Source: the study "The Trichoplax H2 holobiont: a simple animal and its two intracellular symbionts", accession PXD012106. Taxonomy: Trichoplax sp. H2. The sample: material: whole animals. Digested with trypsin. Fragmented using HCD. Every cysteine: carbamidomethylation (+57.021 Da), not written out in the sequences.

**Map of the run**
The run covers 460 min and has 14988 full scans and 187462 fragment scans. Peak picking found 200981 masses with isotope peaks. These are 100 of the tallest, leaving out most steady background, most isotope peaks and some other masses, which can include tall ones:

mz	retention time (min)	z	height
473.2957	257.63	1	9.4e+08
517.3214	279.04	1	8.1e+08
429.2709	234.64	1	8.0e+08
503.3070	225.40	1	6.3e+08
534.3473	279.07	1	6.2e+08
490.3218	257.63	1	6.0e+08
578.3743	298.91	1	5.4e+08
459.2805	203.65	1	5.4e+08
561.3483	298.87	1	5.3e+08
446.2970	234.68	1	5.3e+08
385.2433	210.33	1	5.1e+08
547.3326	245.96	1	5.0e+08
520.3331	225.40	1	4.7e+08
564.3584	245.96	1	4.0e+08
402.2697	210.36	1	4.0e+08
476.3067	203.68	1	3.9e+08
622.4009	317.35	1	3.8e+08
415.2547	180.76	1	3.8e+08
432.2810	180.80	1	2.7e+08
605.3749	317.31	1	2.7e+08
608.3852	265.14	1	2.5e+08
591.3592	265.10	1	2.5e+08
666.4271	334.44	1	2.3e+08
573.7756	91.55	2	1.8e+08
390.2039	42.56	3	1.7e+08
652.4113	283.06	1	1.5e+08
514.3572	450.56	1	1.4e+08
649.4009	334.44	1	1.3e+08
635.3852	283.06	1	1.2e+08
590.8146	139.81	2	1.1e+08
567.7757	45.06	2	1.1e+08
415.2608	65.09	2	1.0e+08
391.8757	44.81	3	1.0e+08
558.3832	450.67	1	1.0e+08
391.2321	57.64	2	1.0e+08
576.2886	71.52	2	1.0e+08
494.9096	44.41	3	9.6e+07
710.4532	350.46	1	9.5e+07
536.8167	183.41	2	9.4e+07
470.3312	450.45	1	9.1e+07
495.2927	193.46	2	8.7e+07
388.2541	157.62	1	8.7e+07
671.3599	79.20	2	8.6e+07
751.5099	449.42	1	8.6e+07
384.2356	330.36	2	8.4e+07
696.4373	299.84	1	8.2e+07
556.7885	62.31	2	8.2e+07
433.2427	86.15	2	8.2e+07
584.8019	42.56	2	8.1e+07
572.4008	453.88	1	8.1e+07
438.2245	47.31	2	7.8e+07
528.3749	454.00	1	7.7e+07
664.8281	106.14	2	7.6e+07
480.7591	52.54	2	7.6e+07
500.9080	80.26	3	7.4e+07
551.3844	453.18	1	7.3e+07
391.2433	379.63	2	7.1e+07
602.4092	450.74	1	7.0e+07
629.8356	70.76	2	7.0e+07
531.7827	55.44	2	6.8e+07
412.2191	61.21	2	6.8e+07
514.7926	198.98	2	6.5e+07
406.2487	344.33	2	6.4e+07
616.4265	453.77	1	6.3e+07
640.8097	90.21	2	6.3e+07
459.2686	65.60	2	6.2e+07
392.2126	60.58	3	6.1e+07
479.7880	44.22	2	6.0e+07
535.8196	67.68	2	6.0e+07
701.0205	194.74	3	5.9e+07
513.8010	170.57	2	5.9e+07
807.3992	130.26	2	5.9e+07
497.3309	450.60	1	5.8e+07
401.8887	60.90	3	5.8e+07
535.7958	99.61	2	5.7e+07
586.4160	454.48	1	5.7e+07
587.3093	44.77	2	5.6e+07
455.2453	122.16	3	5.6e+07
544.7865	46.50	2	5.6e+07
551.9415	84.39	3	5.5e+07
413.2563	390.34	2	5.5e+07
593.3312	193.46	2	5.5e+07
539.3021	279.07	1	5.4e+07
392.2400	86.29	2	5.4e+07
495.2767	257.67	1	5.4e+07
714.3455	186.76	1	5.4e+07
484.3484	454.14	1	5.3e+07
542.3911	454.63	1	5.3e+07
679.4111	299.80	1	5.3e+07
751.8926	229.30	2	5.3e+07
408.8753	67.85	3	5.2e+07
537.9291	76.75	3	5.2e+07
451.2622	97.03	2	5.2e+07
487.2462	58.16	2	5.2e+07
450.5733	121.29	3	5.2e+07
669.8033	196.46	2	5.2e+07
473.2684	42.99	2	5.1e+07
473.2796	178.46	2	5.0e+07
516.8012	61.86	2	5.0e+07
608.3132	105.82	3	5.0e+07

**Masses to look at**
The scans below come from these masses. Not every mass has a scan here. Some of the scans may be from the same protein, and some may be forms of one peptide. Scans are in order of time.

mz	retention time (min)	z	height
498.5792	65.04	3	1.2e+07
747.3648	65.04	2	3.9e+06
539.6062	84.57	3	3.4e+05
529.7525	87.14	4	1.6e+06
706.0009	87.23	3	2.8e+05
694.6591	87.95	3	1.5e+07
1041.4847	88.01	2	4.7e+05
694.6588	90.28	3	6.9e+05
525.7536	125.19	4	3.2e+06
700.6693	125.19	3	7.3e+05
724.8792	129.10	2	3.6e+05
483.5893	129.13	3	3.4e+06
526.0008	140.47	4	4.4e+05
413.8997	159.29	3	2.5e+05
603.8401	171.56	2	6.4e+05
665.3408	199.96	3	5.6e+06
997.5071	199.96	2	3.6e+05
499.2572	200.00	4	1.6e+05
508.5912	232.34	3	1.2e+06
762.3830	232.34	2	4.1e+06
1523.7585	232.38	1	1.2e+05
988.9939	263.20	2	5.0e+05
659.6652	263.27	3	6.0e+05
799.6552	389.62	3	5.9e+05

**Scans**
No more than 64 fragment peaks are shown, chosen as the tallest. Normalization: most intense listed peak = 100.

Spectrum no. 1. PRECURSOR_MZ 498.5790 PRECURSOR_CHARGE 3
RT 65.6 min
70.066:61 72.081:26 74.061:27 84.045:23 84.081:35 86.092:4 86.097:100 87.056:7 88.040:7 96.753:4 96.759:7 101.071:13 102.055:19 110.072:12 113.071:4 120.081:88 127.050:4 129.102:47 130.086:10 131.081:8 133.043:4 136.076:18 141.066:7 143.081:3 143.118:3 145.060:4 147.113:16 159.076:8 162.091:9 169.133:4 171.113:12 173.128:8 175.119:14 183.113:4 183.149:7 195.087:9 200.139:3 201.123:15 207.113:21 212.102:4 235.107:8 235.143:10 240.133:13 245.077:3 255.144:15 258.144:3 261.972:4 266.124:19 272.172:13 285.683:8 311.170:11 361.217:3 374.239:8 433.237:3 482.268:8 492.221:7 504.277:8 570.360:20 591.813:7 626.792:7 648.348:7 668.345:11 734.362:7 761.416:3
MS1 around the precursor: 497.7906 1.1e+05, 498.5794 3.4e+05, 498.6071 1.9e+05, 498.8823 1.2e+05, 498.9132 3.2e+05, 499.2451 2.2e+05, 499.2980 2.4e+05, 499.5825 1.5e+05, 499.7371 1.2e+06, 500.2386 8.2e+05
Plausible peptides: {"GHAPETSDEPVNLK": "90%"}
From: Caveolin (TRIADDRAFT_56887, B3RWV2, Trichoplax adhaerens)
Assigned peaks: 70.066: P immonium; 72.081: V immonium; 74.061: y1^2; 84.045: E-H2O immonium; 84.081: K-NH3 immonium; 86.097: L/I immonium; 87.056: N immonium; 88.040: D immonium; 102.055: E immonium; 110.072: H immonium; 129.102: y1-H2O; 130.086: y1-NH3; 147.113: y1; 195.087: b2; 266.124: b3; 285.683: y5^2; 311.170: PVN internal; 374.239: y3; 492.221: b5; 570.360: y5

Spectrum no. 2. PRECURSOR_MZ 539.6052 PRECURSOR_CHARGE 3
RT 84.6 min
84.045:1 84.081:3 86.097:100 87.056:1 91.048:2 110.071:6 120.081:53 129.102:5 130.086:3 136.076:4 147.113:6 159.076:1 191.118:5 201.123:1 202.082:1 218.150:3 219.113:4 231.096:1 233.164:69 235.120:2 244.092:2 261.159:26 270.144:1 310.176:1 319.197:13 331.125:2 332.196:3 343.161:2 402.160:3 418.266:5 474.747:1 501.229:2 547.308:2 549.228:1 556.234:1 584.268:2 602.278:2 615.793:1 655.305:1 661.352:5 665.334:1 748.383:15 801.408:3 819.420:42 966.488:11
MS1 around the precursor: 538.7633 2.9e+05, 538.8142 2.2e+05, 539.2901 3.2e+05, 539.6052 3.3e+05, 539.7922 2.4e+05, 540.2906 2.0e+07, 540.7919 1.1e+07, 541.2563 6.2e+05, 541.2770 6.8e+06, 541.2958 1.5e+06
Plausible peptides: {"SSLVQINDDADRQR": "60%"}
From: VWFA domain-containing protein (TRIADDRAFT_57367, B3RZ89, Trichoplax adhaerens), if the peptide is right
Assigned peaks: 84.045: Q-NH3 immonium; 86.097: L/I immonium; 87.056: N immonium; 270.144: b3-H2O; 343.161: IND internal; 615.793: y10^2; 665.334: y11^2
Likely also present: IFASNEVTAK, 2+, precursor 540.29. Ions: 147.113: y1; 218.150: y2; 261.159: b2; 319.197: y3; 332.196: b3; 418.266: y4; 547.308: y5; 661.352: y6; 748.383: y7; 819.420: y8; 966.488: y9

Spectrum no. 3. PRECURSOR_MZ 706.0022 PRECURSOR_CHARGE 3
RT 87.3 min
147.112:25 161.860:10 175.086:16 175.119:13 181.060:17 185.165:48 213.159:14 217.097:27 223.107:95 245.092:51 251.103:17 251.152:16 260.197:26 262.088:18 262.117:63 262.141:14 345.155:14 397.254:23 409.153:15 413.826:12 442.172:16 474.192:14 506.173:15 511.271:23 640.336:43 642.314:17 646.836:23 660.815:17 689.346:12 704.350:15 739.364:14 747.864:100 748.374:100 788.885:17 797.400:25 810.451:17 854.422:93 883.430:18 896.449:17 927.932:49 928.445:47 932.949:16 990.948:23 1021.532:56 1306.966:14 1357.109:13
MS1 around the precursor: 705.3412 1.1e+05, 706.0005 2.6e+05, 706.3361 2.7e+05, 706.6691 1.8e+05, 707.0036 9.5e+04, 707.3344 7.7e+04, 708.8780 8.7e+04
Plausible peptides: {"FNM(ox)NVSDRDPNGINEHLK": "99%"}
From: Caveolin (TRIADDRAFT_56887, B3RWV2, Trichoplax adhaerens)
Assigned peaks: 147.112: y1; 245.092: b2-NH3; 260.197: y2; 262.117: b2; 345.155: b3-CH4SO; 397.254: y3; 409.153: b3; 474.192: SDRD internal; 506.173: b4-NH3; 511.271: y9^2; 640.336: y5; 646.836: y11^2; 704.350: y12^2; 747.864: y13^2; 788.885: y14-NH3^2; 797.400: y14^2; 810.451: y7; 854.422: y15^2; 927.932: y16^2; 1021.532: y9

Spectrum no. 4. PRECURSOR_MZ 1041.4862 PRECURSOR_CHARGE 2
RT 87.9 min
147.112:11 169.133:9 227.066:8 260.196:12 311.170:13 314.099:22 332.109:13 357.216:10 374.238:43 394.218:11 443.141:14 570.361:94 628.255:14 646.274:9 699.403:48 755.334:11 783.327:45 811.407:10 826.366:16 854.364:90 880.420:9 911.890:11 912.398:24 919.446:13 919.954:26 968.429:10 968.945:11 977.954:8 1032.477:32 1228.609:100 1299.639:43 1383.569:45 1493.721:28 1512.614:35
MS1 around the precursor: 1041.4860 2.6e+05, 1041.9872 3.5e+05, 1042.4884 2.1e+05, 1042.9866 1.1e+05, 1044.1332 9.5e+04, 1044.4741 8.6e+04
Against scan 1, the neutral mass is about 588.24 Da heavier. Shared peaks include that scan's y1, y3 and y5. Moved by the same mass: that scan's b2 to 783.327 (b7 here), b3 to 854.364 (b8 here).
Plausible peptides: {"(ac)-SDSEKGHAPETSDEPVNLK": "99%"}
From: Caveolin (TRIADDRAFT_56887, B3RWV2, Trichoplax adhaerens)
Assigned peaks: 147.112: y1; 227.066: b2-H2O; 260.196: y2; 311.170: PVN internal; 314.099: b3-H2O; 332.109: b3; 357.216: y3-NH3; 374.238: y3; 394.218: KGHA internal; 443.141: b4-H2O; 570.361: y5; 628.255: b6-H2O; 646.274: b6; 699.403: y6; 755.334: a7; 783.327: b7; 811.407: y15^2; 826.366: a8; 854.364: b8; 911.890: b17^2; 912.398: b17^2 M+1; 919.446: y17^2; 919.954: y17^2 M+1; 968.429: b18^2; 1032.477: precursor-H2O^2; 1228.609: y11; 1299.639: y12; 1383.569: b13; 1493.721: y14; 1512.614: b14

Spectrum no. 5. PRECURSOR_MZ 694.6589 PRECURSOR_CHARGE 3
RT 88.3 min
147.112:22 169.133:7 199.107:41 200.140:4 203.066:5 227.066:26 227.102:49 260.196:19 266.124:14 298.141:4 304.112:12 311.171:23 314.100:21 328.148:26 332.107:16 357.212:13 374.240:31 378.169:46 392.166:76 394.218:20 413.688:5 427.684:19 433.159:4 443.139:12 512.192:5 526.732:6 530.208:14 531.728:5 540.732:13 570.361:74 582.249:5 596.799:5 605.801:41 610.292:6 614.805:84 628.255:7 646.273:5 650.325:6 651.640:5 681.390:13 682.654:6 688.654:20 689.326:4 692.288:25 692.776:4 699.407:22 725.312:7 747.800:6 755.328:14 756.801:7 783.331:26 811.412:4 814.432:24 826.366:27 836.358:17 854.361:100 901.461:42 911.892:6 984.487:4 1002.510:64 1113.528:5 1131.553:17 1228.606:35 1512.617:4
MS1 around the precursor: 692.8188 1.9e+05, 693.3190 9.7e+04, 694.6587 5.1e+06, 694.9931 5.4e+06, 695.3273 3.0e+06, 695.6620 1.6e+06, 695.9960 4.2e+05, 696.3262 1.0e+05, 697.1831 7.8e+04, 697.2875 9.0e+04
The same neutral mass as scan 4, at another charge and at about the same time. Shared peaks include scan 4's b17^2, y1, y2, y3, y5, y6, y11 and y15^2.
Plausible peptides: {"(ac)-SDSEKGHAPETSDEPVNLK": "99%"}
From: Caveolin (TRIADDRAFT_56887, B3RWV2, Trichoplax adhaerens)
Assigned peaks: 147.112: y1; 199.107: PE-CO internal; 203.066: DS internal; 227.066: b2-H2O; 227.102: PE internal; 260.196: y2; 266.124: GHA internal; 298.141: APE internal; 304.112: a3; 311.171: PVN internal; 314.100: b3-H2O; 328.148: PET internal; 332.107: b3; 357.212: y3-NH3; 374.240: y3; 392.166: b7^2; 394.218: KGHA internal; 427.684: b8^2; 433.159: ETSD internal; 443.139: b4-H2O; 530.208: PETSD internal; 531.728: b10-H2O^2; 540.732: b10^2; 570.361: y5; 582.249: b11-H2O^2; 605.801: y11-H2O^2; 614.805: y11^2; 628.255: b6-H2O; 646.273: b6; 650.325: y12^2; 651.640: y18^3; 681.390: y6-H2O; 688.654: precursor-H2O^3; 692.288: b13^2; 699.407: y6; 747.800: b14-H2O^2; 755.328: a7; 756.801: b14^2; 783.331: b7; 811.412: y15^2; 814.432: y7; 826.366: a8; 836.358: b8-H2O; 854.361: b8; 901.461: y8; 911.892: b17^2; 1002.510: y9; 1131.553: y10; 1228.606: y11; 1512.617: b14

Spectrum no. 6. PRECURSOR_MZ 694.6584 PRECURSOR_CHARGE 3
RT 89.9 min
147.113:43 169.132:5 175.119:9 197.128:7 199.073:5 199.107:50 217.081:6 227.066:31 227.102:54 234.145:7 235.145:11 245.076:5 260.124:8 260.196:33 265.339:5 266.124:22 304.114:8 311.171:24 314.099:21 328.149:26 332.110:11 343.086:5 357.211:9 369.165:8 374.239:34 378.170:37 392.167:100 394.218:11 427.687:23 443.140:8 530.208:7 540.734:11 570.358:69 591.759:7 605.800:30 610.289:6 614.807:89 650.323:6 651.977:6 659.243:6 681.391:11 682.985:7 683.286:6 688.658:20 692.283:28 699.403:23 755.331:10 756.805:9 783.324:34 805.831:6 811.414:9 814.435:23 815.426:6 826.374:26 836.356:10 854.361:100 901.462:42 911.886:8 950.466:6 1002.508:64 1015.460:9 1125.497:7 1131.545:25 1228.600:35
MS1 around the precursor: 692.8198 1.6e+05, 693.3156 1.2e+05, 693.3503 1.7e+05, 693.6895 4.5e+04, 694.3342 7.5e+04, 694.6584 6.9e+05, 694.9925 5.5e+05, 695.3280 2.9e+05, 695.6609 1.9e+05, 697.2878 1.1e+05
The same precursor as scan 5, but 2 min later. Recurring here: scan 5's y7, y8, y9, y10, y11, y11^2, y12^2 and y15^2.
Plausible peptides: {"(ac)-SDSEKGHAPETSDEPVNLK": "99%"}
From: Caveolin (TRIADDRAFT_56887, B3RWV2, Trichoplax adhaerens)
Assigned peaks: 147.113: y1; 169.132: PV-CO internal; 197.128: PV internal; 199.107: PE-CO internal; 217.081: a2; 227.066: b2-H2O; 227.102: PE internal; 245.076: b2; 260.196: y2; 266.124: GHA internal; 304.114: a3; 311.171: PVN internal; 314.099: b3-H2O; 328.149: PET internal; 332.110: b3; 357.211: y3-NH3; 374.239: y3; 392.167: b7^2; 394.218: KGHA internal; 427.687: b8^2; 443.140: b4-H2O; 530.208: PETSD internal; 540.734: b10^2; 570.358: y5; 605.800: y11-H2O^2; 614.807: y11^2; 650.323: y12^2; 681.391: y6-H2O; 683.286: b13-H2O^2; 688.658: precursor-H2O^3; 692.283: b13^2; 699.403: y6; 755.331: a7; 756.805: b14^2; 783.324: b7; 811.414: y15^2; 814.435: y7; 836.356: b8-H2O; 854.361: b8; 901.462: y8; 911.886: b17^2; 1002.508: y9; 1131.545: y10; 1228.600: y11

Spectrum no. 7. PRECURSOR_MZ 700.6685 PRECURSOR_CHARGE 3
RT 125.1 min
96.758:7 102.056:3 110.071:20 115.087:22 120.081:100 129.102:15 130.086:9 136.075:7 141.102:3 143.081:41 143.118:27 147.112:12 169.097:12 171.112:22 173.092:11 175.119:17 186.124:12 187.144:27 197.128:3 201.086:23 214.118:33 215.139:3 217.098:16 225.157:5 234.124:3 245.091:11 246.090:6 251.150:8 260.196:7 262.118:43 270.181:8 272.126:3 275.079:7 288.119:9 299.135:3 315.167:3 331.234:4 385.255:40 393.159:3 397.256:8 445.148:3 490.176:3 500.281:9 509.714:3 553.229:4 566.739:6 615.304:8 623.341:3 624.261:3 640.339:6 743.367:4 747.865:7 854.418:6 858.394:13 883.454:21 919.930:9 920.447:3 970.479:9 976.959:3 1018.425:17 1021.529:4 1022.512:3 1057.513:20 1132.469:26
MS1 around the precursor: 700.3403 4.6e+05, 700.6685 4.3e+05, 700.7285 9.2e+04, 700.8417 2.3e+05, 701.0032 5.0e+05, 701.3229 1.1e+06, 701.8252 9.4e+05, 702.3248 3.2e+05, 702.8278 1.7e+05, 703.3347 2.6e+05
Compared with scan 3, the neutral mass is about 16.00 Da lighter. Shared peaks include that scan's b2, y1, y2, y3, y5, y9, y13^2 and y15^2. Moved by the same mass, divided by the ion's charge: that scan's b3 to 393.159, y16^2 to 919.930.
Plausible peptides: {"FNMNVSDRDPNGINEHLK": "99%"}
From: Caveolin (TRIADDRAFT_56887, B3RWV2, Trichoplax adhaerens)
Assigned peaks: 102.056: E immonium; 110.071: H immonium; 120.081: F immonium; 129.102: y1-H2O; 130.086: y1-NH3; 147.112: y1; 234.124: a2; 245.091: b2-NH3; 260.196: y2; 262.118: b2; 393.159: b3; 397.256: y3; 490.176: b4-NH3; 640.339: y5; 747.865: y13^2; 854.418: y15^2; 919.930: y16^2; 976.959: y17^2; 1021.529: y9
Likely also present: GLVNCDQDDPIR, 2+, precursor 701.32. Ions: 171.112: b2; 175.119: y1; 270.181: b3; 385.255: y3; 500.281: y4; 615.304: y5; 743.367: y6; 858.394: y7; 1018.425: y8; 1132.469: y9

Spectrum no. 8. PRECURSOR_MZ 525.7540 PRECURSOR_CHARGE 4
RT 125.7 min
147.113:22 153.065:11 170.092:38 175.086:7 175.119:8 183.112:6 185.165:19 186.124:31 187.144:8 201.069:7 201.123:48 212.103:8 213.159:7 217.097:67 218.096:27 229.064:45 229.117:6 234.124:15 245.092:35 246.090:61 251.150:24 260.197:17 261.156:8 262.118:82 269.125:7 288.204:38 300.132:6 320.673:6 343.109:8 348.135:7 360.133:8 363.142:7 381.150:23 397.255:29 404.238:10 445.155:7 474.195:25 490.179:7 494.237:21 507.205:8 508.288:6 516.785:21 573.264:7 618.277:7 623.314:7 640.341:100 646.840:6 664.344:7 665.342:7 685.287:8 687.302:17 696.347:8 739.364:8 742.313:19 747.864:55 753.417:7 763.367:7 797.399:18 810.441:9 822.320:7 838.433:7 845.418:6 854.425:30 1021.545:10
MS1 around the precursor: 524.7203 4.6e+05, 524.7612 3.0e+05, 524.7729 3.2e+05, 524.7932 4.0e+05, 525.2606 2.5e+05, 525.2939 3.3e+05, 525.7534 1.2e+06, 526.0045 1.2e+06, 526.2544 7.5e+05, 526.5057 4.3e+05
Same neutral mass as scan 7, at another charge. Recurring here: scan 7's b2, y1, y2, y3, y5, y9, y13^2 and y15^2.
Plausible peptides: {"FNMNVSDRDPNGINEHLK": "99%"}
From: Caveolin (TRIADDRAFT_56887, B3RWV2, Trichoplax adhaerens)
Assigned peaks: 147.113: y1; 212.103: PN internal; 218.096: NM-CO internal; 234.124: a2; 245.092: b2-NH3; 246.090: NM internal; 251.150: HL internal; 260.197: y2; 262.118: b2; 269.125: PNG internal; 320.673: y5^2; 360.133: NMN internal; 363.142: NEH-H2O internal; 381.150: NEH internal; 397.255: y3; 474.195: SDRD internal; 490.179: b4-NH3; 494.237: INEH internal; 507.205: b4; 508.288: y4-H2O; 623.314: y5-NH3; 640.341: y5; 646.840: y11^2; 739.364: y13-NH3^2; 747.864: y13^2; 753.417: y6; 797.399: y14^2; 810.441: y7; 845.418: y15-H2O^2; 854.425: y15^2; 1021.545: y9

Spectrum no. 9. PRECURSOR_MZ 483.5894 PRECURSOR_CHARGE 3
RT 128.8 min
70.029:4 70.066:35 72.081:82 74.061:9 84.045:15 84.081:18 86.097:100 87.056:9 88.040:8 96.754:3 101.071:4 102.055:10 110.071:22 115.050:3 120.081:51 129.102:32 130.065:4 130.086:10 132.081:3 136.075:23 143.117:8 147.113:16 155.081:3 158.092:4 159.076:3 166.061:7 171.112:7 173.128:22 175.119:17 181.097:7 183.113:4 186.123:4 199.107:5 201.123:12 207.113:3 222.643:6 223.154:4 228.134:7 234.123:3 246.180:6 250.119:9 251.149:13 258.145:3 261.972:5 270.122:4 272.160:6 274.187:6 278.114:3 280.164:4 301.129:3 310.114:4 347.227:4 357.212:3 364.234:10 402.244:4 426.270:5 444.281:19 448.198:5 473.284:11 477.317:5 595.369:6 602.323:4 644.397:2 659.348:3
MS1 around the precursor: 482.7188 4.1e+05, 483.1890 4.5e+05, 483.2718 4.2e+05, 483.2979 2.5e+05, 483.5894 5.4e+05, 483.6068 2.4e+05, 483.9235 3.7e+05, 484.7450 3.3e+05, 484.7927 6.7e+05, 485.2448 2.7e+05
Plausible peptides: {"FYHVNSGSLPTVK": "99%"}
From: Caveolin (TRIADDRAFT_56887, B3RWV2, Trichoplax adhaerens)
Assigned peaks: 70.066: P immonium; 72.081: V immonium; 74.061: y1^2; 84.081: K-NH3 immonium; 86.097: L/I immonium; 87.056: N immonium; 110.071: H immonium; 120.081: F immonium; 129.102: y1-H2O; 130.086: y1-NH3; 136.075: Y immonium; 147.113: y1; 171.112: PT-CO internal; 173.128: SL-CO internal; 181.097: PT-H2O internal; 183.113: SL-H2O internal; 199.107: PT internal; 201.123: SL internal; 222.643: y4^2; 246.180: y2; 258.145: GSL internal; 301.129: YH internal; 347.227: y3; 426.270: y4-H2O; 444.281: y4; 448.198: b3; 644.397: y6

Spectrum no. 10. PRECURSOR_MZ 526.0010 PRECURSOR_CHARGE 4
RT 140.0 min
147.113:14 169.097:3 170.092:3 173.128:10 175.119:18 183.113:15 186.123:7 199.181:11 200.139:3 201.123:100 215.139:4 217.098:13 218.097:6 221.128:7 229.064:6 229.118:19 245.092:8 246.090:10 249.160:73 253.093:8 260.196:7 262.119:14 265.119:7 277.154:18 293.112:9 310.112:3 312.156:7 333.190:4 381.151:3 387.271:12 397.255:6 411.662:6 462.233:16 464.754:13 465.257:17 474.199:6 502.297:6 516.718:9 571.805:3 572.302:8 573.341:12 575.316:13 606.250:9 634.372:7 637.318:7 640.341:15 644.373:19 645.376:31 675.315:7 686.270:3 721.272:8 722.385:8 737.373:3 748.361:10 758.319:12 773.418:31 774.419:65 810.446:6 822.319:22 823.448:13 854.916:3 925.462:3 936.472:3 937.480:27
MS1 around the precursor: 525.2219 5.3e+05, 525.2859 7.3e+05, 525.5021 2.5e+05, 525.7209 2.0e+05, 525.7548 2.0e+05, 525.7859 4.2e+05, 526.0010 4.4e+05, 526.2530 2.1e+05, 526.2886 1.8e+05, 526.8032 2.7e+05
Compared with scan 8, this peptide measures about 0.99 Da heavier. Shared peaks include scan 8's b2, y1, y2, y3, y5 and y7. Moved by the same mass, divided by the ion's charge: that scan's y13^2 to 748.361, y15^2 to 854.916.
Plausible peptides: {"FNMNVSDRDPN(deam)GINEHLK": "85%"}
From: Caveolin (TRIADDRAFT_56887, B3RWV2, Trichoplax adhaerens)
Assigned peaks: 147.113: y1; 245.092: b2-NH3; 260.196: y2; 262.119: b2; 397.255: y3; 640.341: y5; 748.361: y13^2; 810.446: y7; 854.916: y15^2

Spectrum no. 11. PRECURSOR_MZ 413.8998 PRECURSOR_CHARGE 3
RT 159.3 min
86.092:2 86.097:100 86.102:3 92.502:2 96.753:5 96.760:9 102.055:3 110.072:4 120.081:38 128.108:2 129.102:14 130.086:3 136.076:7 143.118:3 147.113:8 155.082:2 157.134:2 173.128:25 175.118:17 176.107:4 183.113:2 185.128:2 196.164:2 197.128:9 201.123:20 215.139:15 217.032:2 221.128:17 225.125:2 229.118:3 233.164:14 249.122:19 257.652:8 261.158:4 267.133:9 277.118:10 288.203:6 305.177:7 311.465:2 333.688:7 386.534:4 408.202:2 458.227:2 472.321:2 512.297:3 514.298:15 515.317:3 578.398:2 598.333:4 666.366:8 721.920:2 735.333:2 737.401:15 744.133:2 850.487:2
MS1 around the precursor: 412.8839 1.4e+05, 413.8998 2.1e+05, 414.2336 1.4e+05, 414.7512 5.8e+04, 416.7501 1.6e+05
Plausible peptides: {"IFEIAGPSLHR": "98%"}
From: Macro domain-containing protein (TRIADDRAFT_56509, B3RYC4, Trichoplax adhaerens)
Assigned peaks: 86.097: L/I immonium; 102.055: E immonium; 110.072: H immonium; 120.081: F immonium; 155.082: GP internal; 157.134: IA-CO internal; 173.128: SL-CO internal; 175.118: y1; 183.113: SL-H2O internal; 185.128: IA internal; 201.123: SL internal; 233.164: a2; 249.122: FE-CO internal; 261.158: b2; 277.118: FE internal; 305.177: y5^2; 333.688: y6^2; 512.297: y4; 666.366: y6; 737.401: y7; 850.487: y8

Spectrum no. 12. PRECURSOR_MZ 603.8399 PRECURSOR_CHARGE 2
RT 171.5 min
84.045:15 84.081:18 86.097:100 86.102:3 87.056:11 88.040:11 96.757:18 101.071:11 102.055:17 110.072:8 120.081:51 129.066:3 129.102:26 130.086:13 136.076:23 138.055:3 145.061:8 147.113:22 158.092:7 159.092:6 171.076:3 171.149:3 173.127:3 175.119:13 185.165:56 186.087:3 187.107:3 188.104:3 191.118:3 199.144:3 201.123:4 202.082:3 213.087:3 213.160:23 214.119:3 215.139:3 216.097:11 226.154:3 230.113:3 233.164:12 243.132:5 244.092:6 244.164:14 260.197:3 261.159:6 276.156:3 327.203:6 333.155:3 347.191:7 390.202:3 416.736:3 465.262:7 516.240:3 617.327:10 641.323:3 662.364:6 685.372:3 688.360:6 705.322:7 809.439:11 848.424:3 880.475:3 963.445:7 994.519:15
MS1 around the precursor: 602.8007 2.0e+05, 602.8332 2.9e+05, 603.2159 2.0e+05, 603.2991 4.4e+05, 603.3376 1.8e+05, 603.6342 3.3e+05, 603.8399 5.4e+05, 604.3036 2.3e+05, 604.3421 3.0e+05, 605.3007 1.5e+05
Plausible peptides: {"LVNAFTTIAEK": "99%"}
From: VWFA domain-containing protein (TRIADDRAFT_57367, B3RZ89, Trichoplax adhaerens)
Assigned peaks: 84.045: E-H2O immonium; 84.081: K-NH3 immonium; 86.097: L/I immonium; 87.056: N immonium; 102.055: E immonium; 120.081: F immonium; 129.102: y1-H2O; 130.086: y1-NH3; 147.113: y1; 158.092: NA-CO internal; 185.165: a2; 186.087: NA internal; 213.160: b2; 214.119: VN internal; 215.139: TI internal; 276.156: y2; 327.203: b3; 333.155: NAF internal; 347.191: y3; 662.364: y6; 809.439: y7; 880.475: y8; 994.519: y9

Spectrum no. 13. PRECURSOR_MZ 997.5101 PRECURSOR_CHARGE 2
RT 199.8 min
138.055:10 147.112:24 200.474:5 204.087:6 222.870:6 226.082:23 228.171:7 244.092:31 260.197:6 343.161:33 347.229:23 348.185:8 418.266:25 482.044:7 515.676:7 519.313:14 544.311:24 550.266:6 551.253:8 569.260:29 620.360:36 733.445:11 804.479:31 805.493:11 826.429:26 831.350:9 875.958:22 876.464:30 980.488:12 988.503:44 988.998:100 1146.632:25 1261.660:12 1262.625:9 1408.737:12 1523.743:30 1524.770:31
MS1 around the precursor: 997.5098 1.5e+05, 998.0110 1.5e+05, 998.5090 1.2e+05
Plausible peptides: {"QDVKDFDENVALTTASLK": "99%"}
From: Caveolin (TRIADDRAFT_56887, B3RWV2, Trichoplax adhaerens)
Assigned peaks: 147.112: y1; 226.082: b2-H2O; 228.171: VK internal; 244.092: b2; 260.197: y2; 343.161: b3; 347.229: y3; 418.266: y4; 519.313: y5; 569.260: b5-NH3; 620.360: y6; 733.445: y7; 804.479: y8; 826.429: y15^2; 831.350: b7-NH3; 875.958: y16^2; 876.464: y16^2 M+1; 988.503: precursor-H2O^2; 988.998: precursor-NH3^2; 1146.632: y11; 1261.660: y12; 1408.737: y13; 1523.743: y14

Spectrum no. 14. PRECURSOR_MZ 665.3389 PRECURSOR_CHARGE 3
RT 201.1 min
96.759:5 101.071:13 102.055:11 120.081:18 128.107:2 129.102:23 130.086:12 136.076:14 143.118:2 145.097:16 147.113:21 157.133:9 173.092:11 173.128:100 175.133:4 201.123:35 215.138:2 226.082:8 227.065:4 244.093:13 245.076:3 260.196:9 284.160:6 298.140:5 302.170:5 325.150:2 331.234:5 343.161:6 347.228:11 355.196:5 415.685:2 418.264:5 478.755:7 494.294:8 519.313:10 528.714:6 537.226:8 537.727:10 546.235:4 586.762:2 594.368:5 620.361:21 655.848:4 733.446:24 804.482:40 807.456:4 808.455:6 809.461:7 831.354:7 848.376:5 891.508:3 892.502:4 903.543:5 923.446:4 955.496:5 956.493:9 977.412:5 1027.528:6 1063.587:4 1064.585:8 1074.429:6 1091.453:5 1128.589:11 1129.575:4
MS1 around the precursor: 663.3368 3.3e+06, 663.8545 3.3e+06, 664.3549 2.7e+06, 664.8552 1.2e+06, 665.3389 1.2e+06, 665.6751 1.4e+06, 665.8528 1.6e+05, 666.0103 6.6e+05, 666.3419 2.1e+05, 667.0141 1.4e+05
The same neutral mass as scan 13, at another charge. Recurring here: scan 13's y1, y2, y3, y4, y5, y6, y7 and y8.
Plausible peptides: {"QDVKDFDENVALTTASLK": "99%"}
From: Caveolin (TRIADDRAFT_56887, B3RWV2, Trichoplax adhaerens)
Assigned peaks: 101.071: a1; 102.055: E immonium; 120.081: F immonium; 129.102: y1-H2O; 130.086: y1-NH3; 145.097: TA-CO internal; 147.113: y1; 173.092: TA internal; 201.123: y4-NH3^2; 215.138: LT internal; 226.082: b2-H2O; 227.065: b2-NH3; 244.093: b2; 245.076: DE internal; 260.196: y2; 302.170: y6-NH3^2; 325.150: b3-H2O; 343.161: b3; 347.228: y3; 415.685: b7-H2O^2; 418.264: y4; 519.313: y5; 537.226: b9-H2O^2; 537.727: b9-NH3^2; 546.235: b9^2; 586.762: b10-H2O^2; 620.361: y6; 733.446: y7; 804.482: y8; 831.354: b7-NH3; 848.376: b7; 903.543: y9; 977.412: b8; 1074.429: b9-NH3; 1091.453: b9

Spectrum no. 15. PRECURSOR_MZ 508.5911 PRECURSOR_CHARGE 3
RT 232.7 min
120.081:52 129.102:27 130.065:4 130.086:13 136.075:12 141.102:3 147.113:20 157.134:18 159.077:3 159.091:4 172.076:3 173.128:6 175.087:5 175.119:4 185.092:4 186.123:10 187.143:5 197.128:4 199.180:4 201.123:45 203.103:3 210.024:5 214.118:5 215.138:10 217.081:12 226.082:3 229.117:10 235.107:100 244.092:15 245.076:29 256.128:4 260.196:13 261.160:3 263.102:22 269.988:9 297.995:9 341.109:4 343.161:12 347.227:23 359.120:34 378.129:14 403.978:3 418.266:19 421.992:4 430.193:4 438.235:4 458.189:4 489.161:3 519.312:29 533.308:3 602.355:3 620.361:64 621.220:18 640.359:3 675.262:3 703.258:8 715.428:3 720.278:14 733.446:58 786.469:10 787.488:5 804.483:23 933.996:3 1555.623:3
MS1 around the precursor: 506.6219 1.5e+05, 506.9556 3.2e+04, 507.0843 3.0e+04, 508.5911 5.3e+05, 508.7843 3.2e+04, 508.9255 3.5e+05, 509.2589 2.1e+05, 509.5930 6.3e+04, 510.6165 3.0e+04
Relative to scan 14, the neutral mass is about 470.24 Da lighter. Shared peaks include scan 14's y1, y2, y3, y4, y5, y6, y7 and y8. Moved by the same mass: that scan's b7 to 378.129 (b3 here), b9 to 621.220 (b5 here).
Plausible peptides: {"DFDENVALTTASLK": "99%"}
From: Caveolin (TRIADDRAFT_56887, B3RWV2, Trichoplax adhaerens)
Assigned peaks: 120.081: F immonium; 129.102: y1-H2O; 130.086: y1-NH3; 147.113: y1; 159.077: AS internal; 185.092: TT-H2O internal; 186.123: NV-CO internal; 187.143: LT-CO internal; 197.128: LT-H2O internal; 201.123: y4-NH3^2; 203.103: TT internal; 214.118: NV internal; 215.138: LT internal; 217.081: DE-CO internal; 226.082: EN-H2O internal; 235.107: a2; 244.092: EN internal; 245.076: DE internal; 260.196: y2; 263.102: b2; 341.109: DEN-H2O internal; 343.161: ENV internal; 347.227: y3; 359.120: DEN internal; 378.129: b3; 418.266: y4; 458.189: DENV internal; 489.161: b4-H2O; 519.312: y5; 602.355: y6-H2O; 620.361: y6; 621.220: b5; 703.258: b6-NH3; 715.428: y7-H2O; 720.278: b6; 733.446: y7; 786.469: y8-H2O; 804.483: y8

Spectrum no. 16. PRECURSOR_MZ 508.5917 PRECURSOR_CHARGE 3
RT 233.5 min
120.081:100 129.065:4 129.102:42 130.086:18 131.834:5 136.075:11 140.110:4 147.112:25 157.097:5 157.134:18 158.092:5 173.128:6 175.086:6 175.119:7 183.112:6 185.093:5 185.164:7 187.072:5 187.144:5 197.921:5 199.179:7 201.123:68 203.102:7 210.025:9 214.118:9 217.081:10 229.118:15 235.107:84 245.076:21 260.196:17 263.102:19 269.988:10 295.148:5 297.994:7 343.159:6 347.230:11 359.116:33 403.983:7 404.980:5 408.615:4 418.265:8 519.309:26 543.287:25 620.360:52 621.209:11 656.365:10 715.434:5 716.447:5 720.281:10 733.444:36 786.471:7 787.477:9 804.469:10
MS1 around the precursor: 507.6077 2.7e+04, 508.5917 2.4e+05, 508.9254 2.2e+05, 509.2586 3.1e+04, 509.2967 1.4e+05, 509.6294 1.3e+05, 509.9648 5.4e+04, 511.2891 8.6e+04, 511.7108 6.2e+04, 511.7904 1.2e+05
Same precursor as scan 15. Recurring here: that scan's b6, y1, y2, y3, y4, y5, y6 and y7.
Plausible peptides: {"DFDENVALTTASLK": "99%"}
From: Caveolin (TRIADDRAFT_56887, B3RWV2, Trichoplax adhaerens)
Assigned peaks: 120.081: F immonium; 129.102: y1-H2O; 130.086: y1-NH3; 147.112: y1; 185.093: TT-H2O internal; 201.123: y4-NH3^2; 203.102: TT internal; 214.118: NV internal; 217.081: DE-CO internal; 235.107: a2; 245.076: DE internal; 260.196: y2; 263.102: b2; 343.159: ENV internal; 347.230: y3; 359.116: DEN internal; 418.265: y4; 519.309: y5; 620.360: y6; 621.209: b5; 715.434: y7-H2O; 720.281: b6; 733.444: y7; 786.471: y8-H2O

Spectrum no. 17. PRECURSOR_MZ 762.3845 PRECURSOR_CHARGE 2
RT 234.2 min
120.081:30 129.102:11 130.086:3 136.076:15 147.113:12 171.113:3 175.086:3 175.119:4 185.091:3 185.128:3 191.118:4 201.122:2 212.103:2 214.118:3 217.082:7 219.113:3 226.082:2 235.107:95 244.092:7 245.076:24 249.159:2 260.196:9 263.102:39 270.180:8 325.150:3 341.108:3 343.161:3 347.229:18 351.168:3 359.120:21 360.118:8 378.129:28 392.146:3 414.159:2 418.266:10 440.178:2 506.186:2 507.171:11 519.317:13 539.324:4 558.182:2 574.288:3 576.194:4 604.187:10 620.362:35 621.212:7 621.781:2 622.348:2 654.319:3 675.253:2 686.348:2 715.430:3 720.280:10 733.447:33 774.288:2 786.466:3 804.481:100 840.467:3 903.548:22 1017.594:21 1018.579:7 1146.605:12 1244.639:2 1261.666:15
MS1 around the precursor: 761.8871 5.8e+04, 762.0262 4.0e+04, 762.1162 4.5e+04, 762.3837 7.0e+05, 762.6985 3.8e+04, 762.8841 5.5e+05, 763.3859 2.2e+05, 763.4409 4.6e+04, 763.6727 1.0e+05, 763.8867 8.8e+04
Same neutral mass as scan 16, at another charge. Shared peaks include scan 16's b6, y1, y2, y3, y4, y5, y6 and y7.
Plausible peptides: {"DFDENVALTTASLK": "99%"}
From: Caveolin (TRIADDRAFT_56887, B3RWV2, Trichoplax adhaerens)
Assigned peaks: 120.081: F immonium; 129.102: y1-H2O; 130.086: y1-NH3; 147.113: y1; 171.113: VA internal; 185.128: AL internal; 201.122: SL internal; 214.118: NV internal; 217.082: DE-CO internal; 226.082: EN-H2O internal; 235.107: a2; 244.092: EN internal; 245.076: DE internal; 260.196: y2; 263.102: b2; 325.150: ENV-H2O internal; 341.108: DEN-H2O internal; 343.161: ENV internal; 347.229: y3; 359.120: DEN internal; 360.118: b3-H2O; 378.129: b3; 392.146: FDE internal; 418.266: y4; 506.186: FDEN internal; 507.171: b4; 519.317: y5; 604.187: b5-NH3; 620.362: y6; 621.212: b5; 715.430: y7-H2O; 720.280: b6; 733.447: y7; 774.288: b7-NH3; 786.466: y8-H2O; 804.481: y8; 903.548: y9; 1017.594: y10; 1244.639: y12-NH3; 1261.666: y12

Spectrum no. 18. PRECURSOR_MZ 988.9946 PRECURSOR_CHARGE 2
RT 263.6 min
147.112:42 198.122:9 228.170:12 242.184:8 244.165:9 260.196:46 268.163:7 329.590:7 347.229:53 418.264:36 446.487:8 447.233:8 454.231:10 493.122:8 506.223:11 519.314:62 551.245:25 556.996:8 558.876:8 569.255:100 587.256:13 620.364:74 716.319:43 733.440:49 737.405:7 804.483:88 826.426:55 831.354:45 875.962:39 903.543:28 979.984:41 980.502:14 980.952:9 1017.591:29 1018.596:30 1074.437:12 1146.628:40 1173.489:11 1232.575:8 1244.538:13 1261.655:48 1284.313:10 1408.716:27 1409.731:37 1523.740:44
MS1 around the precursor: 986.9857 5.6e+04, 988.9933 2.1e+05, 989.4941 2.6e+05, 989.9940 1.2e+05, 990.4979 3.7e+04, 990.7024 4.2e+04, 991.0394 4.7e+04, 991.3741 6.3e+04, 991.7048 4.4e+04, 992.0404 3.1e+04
Against scan 14, the neutral mass is about 17.02 Da lighter. Shared peaks include scan 14's y2, y3, y4, y5, y6, y7, y8 and y9. Moved by the same mass: that scan's b7 to 831.354, b9 to 1074.437.
Plausible peptides: {"(pyro)-QDVKDFDENVALTTASLK": "99%"}
From: Caveolin (TRIADDRAFT_56887, B3RWV2, Trichoplax adhaerens)
Assigned peaks: 147.112: y1; 228.170: VK internal; 242.184: y2-H2O; 260.196: y2; 347.229: y3; 418.264: y4; 454.231: b4; 506.223: KDFD internal; 519.314: y5; 551.245: b5-H2O; 569.255: b5; 587.256: b10^2; 620.364: y6; 716.319: b6; 733.440: y7; 804.483: y8; 826.426: y15^2; 831.354: b7; 875.962: y16^2; 903.543: y9; 979.984: precursor-H2O^2; 1017.591: y10; 1018.596: y10 M+1; 1074.437: b9; 1146.628: y11; 1173.489: b10; 1244.538: b11; 1261.655: y12; 1408.716: y13; 1409.731: y13 M+1; 1523.740: y14

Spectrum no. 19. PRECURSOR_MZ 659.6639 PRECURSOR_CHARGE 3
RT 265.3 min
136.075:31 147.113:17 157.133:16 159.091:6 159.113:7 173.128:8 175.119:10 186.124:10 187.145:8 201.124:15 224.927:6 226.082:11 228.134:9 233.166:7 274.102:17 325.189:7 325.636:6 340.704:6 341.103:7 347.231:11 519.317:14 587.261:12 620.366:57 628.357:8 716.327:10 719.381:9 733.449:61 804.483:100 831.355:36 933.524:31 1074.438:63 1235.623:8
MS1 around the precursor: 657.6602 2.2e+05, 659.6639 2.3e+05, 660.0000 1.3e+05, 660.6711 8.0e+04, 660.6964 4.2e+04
Same neutral mass as scan 18, in a different charge state, but 2 min later. The peaks in common include that scan's b9, b10^2, y1, y3, y5, y6, y7 and y8.
Plausible peptides: {"(pyro)-QDVKDFDENVALTTASLK": "99%"}
From: Caveolin (TRIADDRAFT_56887, B3RWV2, Trichoplax adhaerens)
Assigned peaks: 147.113: y1; 201.124: y4-NH3^2; 347.231: y3; 519.317: y5; 587.261: b10^2; 620.366: y6; 716.327: b6; 733.449: y7; 804.483: y8; 831.355: b7; 1074.438: b9

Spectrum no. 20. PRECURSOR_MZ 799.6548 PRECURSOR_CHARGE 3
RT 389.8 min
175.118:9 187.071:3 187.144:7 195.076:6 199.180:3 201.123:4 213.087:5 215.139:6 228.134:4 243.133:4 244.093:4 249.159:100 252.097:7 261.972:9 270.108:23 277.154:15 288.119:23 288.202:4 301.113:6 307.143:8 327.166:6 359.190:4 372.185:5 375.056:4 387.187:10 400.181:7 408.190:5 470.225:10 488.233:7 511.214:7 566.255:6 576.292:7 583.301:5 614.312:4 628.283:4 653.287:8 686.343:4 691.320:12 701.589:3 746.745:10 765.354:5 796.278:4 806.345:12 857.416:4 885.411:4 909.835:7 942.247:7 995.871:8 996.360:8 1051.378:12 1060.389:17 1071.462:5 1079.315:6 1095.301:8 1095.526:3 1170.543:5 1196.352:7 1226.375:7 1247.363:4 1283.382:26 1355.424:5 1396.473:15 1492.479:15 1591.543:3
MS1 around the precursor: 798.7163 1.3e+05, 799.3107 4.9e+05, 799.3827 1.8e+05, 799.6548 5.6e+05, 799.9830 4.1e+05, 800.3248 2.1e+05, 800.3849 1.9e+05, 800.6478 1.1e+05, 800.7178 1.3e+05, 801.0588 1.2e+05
Plausible peptides: no confident match

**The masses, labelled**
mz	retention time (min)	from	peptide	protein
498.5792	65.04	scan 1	GHAPETSDEPVNLK	Caveolin (B3RWV2)
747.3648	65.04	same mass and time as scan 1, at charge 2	GHAPETSDEPVNLK	Caveolin (B3RWV2)
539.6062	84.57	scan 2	SSLVQINDDADRQR (uncertain)	VWFA domain-containing protein (B3RZ89), if the peptide is right
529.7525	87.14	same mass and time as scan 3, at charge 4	FNM(ox)NVSDRDPNGINEHLK	Caveolin (B3RWV2)
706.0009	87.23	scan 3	FNM(ox)NVSDRDPNGINEHLK	Caveolin (B3RWV2)
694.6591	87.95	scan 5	(ac)-SDSEKGHAPETSDEPVNLK	Caveolin (B3RWV2)
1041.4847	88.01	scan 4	(ac)-SDSEKGHAPETSDEPVNLK	Caveolin (B3RWV2)
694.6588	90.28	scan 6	(ac)-SDSEKGHAPETSDEPVNLK	Caveolin (B3RWV2)
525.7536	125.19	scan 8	FNMNVSDRDPNGINEHLK	Caveolin (B3RWV2)
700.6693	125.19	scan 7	FNMNVSDRDPNGINEHLK	Caveolin (B3RWV2)
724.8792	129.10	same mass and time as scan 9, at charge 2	FYHVNSGSLPTVK	Caveolin (B3RWV2)
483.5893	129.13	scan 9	FYHVNSGSLPTVK	Caveolin (B3RWV2)
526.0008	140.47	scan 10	FNMNVSDRDPN(deam)GINEHLK	Caveolin (B3RWV2)
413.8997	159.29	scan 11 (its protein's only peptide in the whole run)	IFEIAGPSLHR	Macro domain-containing protein (B3RYC4) (rests on one peptide)
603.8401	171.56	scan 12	LVNAFTTIAEK	VWFA domain-containing protein (B3RZ89)
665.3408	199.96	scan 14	QDVKDFDENVALTTASLK	Caveolin (B3RWV2)
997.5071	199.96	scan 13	QDVKDFDENVALTTASLK	Caveolin (B3RWV2)
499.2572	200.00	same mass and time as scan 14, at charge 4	QDVKDFDENVALTTASLK	Caveolin (B3RWV2)
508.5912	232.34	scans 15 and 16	DFDENVALTTASLK	Caveolin (B3RWV2)
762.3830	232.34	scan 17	DFDENVALTTASLK	Caveolin (B3RWV2)
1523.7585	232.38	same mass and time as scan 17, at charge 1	DFDENVALTTASLK	Caveolin (B3RWV2)
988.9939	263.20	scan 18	(pyro)-QDVKDFDENVALTTASLK	Caveolin (B3RWV2)
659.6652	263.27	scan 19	(pyro)-QDVKDFDENVALTTASLK	Caveolin (B3RWV2)
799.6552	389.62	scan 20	unknown	-

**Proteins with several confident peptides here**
- Scans 1, 3, 4, 5, 6, 7, 8, 9, 10, 13, 14, 15, 16, 17, 18 and 19: 6 peptides of Caveolin (TRIADDRAFT_56887, B3RWV2, Trichoplax adhaerens). These scans cover residues 2-38 and 145-175 of its 177 residues.